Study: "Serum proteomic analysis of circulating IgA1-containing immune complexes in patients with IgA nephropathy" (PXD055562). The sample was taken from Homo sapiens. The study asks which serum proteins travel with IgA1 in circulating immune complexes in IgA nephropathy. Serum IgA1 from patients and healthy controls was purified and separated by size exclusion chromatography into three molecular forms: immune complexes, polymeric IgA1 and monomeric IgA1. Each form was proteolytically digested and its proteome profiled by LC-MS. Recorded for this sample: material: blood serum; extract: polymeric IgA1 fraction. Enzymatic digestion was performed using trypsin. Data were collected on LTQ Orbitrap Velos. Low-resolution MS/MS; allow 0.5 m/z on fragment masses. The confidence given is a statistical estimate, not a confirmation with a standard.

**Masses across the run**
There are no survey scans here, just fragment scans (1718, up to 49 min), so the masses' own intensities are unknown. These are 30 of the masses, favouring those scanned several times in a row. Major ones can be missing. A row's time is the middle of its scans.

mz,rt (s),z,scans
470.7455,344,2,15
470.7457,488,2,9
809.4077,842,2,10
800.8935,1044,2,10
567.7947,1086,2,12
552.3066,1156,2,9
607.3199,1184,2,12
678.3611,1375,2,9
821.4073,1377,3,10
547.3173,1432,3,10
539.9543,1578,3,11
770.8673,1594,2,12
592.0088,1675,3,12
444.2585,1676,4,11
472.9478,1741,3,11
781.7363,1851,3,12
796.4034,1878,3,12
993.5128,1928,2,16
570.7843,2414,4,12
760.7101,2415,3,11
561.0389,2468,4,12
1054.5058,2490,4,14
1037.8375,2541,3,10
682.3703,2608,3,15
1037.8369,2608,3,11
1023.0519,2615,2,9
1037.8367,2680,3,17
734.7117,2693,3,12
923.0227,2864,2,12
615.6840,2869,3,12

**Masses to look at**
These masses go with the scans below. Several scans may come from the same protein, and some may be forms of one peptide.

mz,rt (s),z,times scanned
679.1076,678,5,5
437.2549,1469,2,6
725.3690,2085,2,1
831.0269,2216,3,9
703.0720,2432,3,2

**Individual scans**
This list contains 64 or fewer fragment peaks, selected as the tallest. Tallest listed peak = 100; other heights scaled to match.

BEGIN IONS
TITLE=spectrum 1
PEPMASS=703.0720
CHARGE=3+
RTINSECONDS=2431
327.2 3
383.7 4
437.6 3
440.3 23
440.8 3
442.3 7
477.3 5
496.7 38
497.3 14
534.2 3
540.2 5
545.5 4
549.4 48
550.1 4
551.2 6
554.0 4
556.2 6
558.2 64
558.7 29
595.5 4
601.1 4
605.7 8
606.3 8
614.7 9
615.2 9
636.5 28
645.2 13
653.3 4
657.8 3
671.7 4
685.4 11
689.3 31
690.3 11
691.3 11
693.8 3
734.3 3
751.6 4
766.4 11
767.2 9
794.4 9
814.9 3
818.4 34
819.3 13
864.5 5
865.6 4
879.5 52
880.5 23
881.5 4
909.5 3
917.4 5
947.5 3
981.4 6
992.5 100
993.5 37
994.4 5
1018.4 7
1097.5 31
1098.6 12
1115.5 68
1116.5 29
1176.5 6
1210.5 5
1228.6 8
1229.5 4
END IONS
Rank 1: ALYRNM(ox)NLDSLLKLSVLK - 85%; or another sequence or form - 15%
Identified fragments:
- y10, 1115.5
- y10^2, 558.2
- y11^2, 614.7
- b7, 879.5
- b7^2, 440.3
- b8, 992.5
- b8^2, 496.7
- b11-H2O^2, 645.2
- y11-NH3^2 or y11-H2O^2, 606.3
- b13-NH3^2 or b13-H2O^2, 766.4
- b8 M+1, 993.5
- y10 M+1, 1116.5

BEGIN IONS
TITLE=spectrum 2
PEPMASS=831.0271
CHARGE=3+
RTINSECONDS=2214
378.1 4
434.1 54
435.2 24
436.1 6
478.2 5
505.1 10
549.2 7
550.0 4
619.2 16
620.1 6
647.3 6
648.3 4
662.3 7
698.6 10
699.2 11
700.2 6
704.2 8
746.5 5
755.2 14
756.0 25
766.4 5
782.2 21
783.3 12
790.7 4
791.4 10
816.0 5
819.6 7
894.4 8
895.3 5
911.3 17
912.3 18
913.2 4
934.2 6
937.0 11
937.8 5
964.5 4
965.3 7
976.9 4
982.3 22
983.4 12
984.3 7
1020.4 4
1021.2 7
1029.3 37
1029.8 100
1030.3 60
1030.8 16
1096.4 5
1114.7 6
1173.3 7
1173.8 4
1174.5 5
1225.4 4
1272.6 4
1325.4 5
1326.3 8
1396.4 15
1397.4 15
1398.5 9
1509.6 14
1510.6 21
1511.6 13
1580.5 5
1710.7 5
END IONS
Rank 1: VYDYYETDEFAIAEYNAPCSK - 99%
Identified fragments:
- y4, 434.1
- y5, 505.1
- y6, 619.2
- y7, 782.2
- y8, 911.3
- y9, 982.3
- y16^2, 894.4
- b3, 378.1
- b5, 704.2
- b7, 934.2
- b10, 1325.4
- b11, 1396.4
- b11^2, 699.2
- b12, 1509.6
- b12^2, 755.2
- b13, 1580.5
- b13^2, 790.7
- b15^2, 937.0
- b17^2, 1029.8
- y9-NH3, 965.3
- b17-H2O^2, 1020.4
- y6 M+1, 620.1
- y7 M+1, 783.3
- y9 M+1, 983.4
- b11 M+1, 1397.4

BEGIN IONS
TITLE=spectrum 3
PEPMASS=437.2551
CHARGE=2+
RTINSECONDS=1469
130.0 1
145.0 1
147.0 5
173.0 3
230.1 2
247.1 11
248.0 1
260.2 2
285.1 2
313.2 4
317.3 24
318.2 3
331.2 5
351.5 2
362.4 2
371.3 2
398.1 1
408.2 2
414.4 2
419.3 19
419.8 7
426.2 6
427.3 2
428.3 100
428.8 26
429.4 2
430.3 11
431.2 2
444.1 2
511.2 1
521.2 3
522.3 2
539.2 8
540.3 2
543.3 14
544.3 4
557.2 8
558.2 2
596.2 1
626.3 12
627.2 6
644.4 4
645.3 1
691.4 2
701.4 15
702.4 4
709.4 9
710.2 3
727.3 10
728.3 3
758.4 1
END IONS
Rank 1: DSGALLGLK - 85%; or NDTLLGIK - 5%
Identified fragments for the leading candidate:
- y1, 147.0
- y2, 260.2
- y3, 317.3
- y4, 430.3
- y5, 543.3
- b4, 331.2
- b5, 444.1
- b6, 557.2
- b8, 727.3
- b4-H2O, 313.2
- b5-H2O, 426.2
- b6-H2O, 539.2
- b8-H2O, 709.4
- parent-H2O^2, 428.3
- b5-H2O M+1, 427.3
- y4 M+1, 431.2
- b6-H2O M+1, 540.3
- y5 M+1, 544.3
- b6 M+1, 558.2
- b8-H2O M+1, 710.2
- b8 M+1, 728.3

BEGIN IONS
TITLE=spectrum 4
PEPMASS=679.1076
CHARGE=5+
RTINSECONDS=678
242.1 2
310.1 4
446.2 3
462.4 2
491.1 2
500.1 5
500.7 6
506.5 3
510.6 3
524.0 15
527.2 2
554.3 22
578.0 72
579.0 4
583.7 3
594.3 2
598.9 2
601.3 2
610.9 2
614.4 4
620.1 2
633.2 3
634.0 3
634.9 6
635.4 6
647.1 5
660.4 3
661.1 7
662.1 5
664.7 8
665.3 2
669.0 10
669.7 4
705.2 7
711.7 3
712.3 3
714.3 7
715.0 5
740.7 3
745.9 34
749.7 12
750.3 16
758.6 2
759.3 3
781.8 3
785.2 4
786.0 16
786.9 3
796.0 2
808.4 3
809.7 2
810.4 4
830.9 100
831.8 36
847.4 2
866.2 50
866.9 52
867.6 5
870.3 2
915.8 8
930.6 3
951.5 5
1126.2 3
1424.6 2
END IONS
Rank 1: DSPEPGAGLGIGDM(ox)AFEGDM(ox)GAAGGDGELGSPLRR - 50%; or another sequence or form - 50%
Identified fragments:
- y18^2, 866.9
- y18^3, 578.0
- b17^2, 830.9

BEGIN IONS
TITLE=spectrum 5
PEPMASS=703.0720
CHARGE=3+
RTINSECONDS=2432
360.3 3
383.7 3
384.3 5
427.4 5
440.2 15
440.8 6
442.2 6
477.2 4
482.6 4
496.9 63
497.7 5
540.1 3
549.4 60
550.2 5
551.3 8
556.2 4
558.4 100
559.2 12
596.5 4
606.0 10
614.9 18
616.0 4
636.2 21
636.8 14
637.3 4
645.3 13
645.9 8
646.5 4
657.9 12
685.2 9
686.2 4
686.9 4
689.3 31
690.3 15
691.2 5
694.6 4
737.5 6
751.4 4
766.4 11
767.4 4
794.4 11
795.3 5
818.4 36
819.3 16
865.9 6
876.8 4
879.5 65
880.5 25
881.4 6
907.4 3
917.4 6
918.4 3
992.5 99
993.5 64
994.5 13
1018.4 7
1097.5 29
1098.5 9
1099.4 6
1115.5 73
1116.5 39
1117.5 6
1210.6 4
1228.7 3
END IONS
The same precursor as scan 1 and at about the same time. Recurring here: that scan's b7, b7^2, b8, b8^2, y10, y10^2 and y11^2.
Rank 1: ALYRNM(ox)NLDSLLKLSVLK - 80%; or another sequence or form - 20%
Identified fragments:
- y10, 1115.5
- y10^2, 558.4
- y11, 1228.7
- y11^2, 614.9
- b7, 879.5
- b7^2, 440.2
- b8, 992.5
- b8^2, 496.9
- y11-H2O^2, 606.0
- b11-H2O^2, 645.3
- b13-NH3^2 or b13-H2O^2, 766.4
- b8 M+1, 993.5
- y10 M+1, 1116.5

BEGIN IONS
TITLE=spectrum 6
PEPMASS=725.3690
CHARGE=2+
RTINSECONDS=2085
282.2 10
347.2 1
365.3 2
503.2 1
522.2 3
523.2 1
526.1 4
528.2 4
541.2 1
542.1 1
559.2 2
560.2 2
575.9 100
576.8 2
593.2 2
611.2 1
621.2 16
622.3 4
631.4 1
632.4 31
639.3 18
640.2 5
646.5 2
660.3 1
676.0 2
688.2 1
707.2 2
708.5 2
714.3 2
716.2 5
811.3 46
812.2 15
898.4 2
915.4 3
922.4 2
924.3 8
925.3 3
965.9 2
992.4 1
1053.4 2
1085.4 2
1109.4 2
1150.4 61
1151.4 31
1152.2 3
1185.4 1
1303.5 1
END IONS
Rank 1: VSLPELPGEYSMK - 99%
Identified fragments:
- y4, 528.2
- y6, 714.3
- y7, 811.3
- y8, 924.3
- y9, 1053.4
- y10, 1150.4
- y10^2, 575.9
- y11^2, 632.4
- b5, 526.1
- b6, 639.3
- b9, 922.4
- b10, 1085.4
- b12, 1303.5
- b3-H2O, 282.2
- b6-H2O, 621.2
- parent-H2O^2, 716.2
- y7 M+1, 812.2
- y8 M+1, 925.3
- y10 M+1, 1151.4

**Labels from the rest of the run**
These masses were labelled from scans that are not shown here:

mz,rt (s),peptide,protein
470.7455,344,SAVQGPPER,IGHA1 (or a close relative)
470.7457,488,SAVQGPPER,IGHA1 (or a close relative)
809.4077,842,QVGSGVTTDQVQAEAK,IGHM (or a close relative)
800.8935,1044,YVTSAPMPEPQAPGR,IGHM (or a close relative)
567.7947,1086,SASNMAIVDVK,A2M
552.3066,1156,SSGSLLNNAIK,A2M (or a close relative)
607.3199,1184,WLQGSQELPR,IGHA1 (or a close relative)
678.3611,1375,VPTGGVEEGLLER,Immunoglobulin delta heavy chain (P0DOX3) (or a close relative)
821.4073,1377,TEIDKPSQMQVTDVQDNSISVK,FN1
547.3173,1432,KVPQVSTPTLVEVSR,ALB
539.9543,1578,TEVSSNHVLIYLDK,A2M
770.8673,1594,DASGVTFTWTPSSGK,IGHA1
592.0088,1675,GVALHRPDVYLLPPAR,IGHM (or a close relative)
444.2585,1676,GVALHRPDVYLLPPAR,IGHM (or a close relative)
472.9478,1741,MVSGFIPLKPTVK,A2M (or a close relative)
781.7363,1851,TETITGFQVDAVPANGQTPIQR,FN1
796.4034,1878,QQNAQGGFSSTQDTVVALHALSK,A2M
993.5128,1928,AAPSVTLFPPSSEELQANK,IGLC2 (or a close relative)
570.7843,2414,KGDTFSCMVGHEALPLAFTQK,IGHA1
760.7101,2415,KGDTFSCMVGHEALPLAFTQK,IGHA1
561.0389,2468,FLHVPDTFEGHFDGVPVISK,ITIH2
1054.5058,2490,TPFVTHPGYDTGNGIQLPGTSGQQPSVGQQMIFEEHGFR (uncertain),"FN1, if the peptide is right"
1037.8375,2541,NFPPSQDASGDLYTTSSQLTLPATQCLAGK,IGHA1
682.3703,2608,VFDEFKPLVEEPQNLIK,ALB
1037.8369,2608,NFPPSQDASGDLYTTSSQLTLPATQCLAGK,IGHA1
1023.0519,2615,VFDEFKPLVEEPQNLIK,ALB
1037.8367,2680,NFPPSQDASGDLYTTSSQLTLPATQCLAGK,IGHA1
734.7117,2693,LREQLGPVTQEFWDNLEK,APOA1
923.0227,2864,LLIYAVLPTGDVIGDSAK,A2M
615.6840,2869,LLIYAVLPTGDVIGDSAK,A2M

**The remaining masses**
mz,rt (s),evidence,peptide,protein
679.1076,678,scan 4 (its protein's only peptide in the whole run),DSPEPGAGLGIGDM(ox)AFEGDM(ox)GAAGGDGELGSPLRR (uncertain),"PSD2, if the peptide is right (rests on one peptide)"
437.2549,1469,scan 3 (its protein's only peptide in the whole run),DSGALLGLK,RIMS1 (rests on one peptide)
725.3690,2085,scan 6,VSLPELPGEYSMK,A2M
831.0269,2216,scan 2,VYDYYETDEFAIAEYNAPCSK,A2M
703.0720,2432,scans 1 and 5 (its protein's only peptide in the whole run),ALYRNM(ox)NLDSLLKLSVLK,SEPTIN4 (or a close relative) (rests on one peptide)

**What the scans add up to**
- Scans 2 and 6: 2 peptides of Alpha-2-macroglobulin (A2M, P01023). These scans cover residues 1303-1315 and 1449-1469 of its 1474 residues.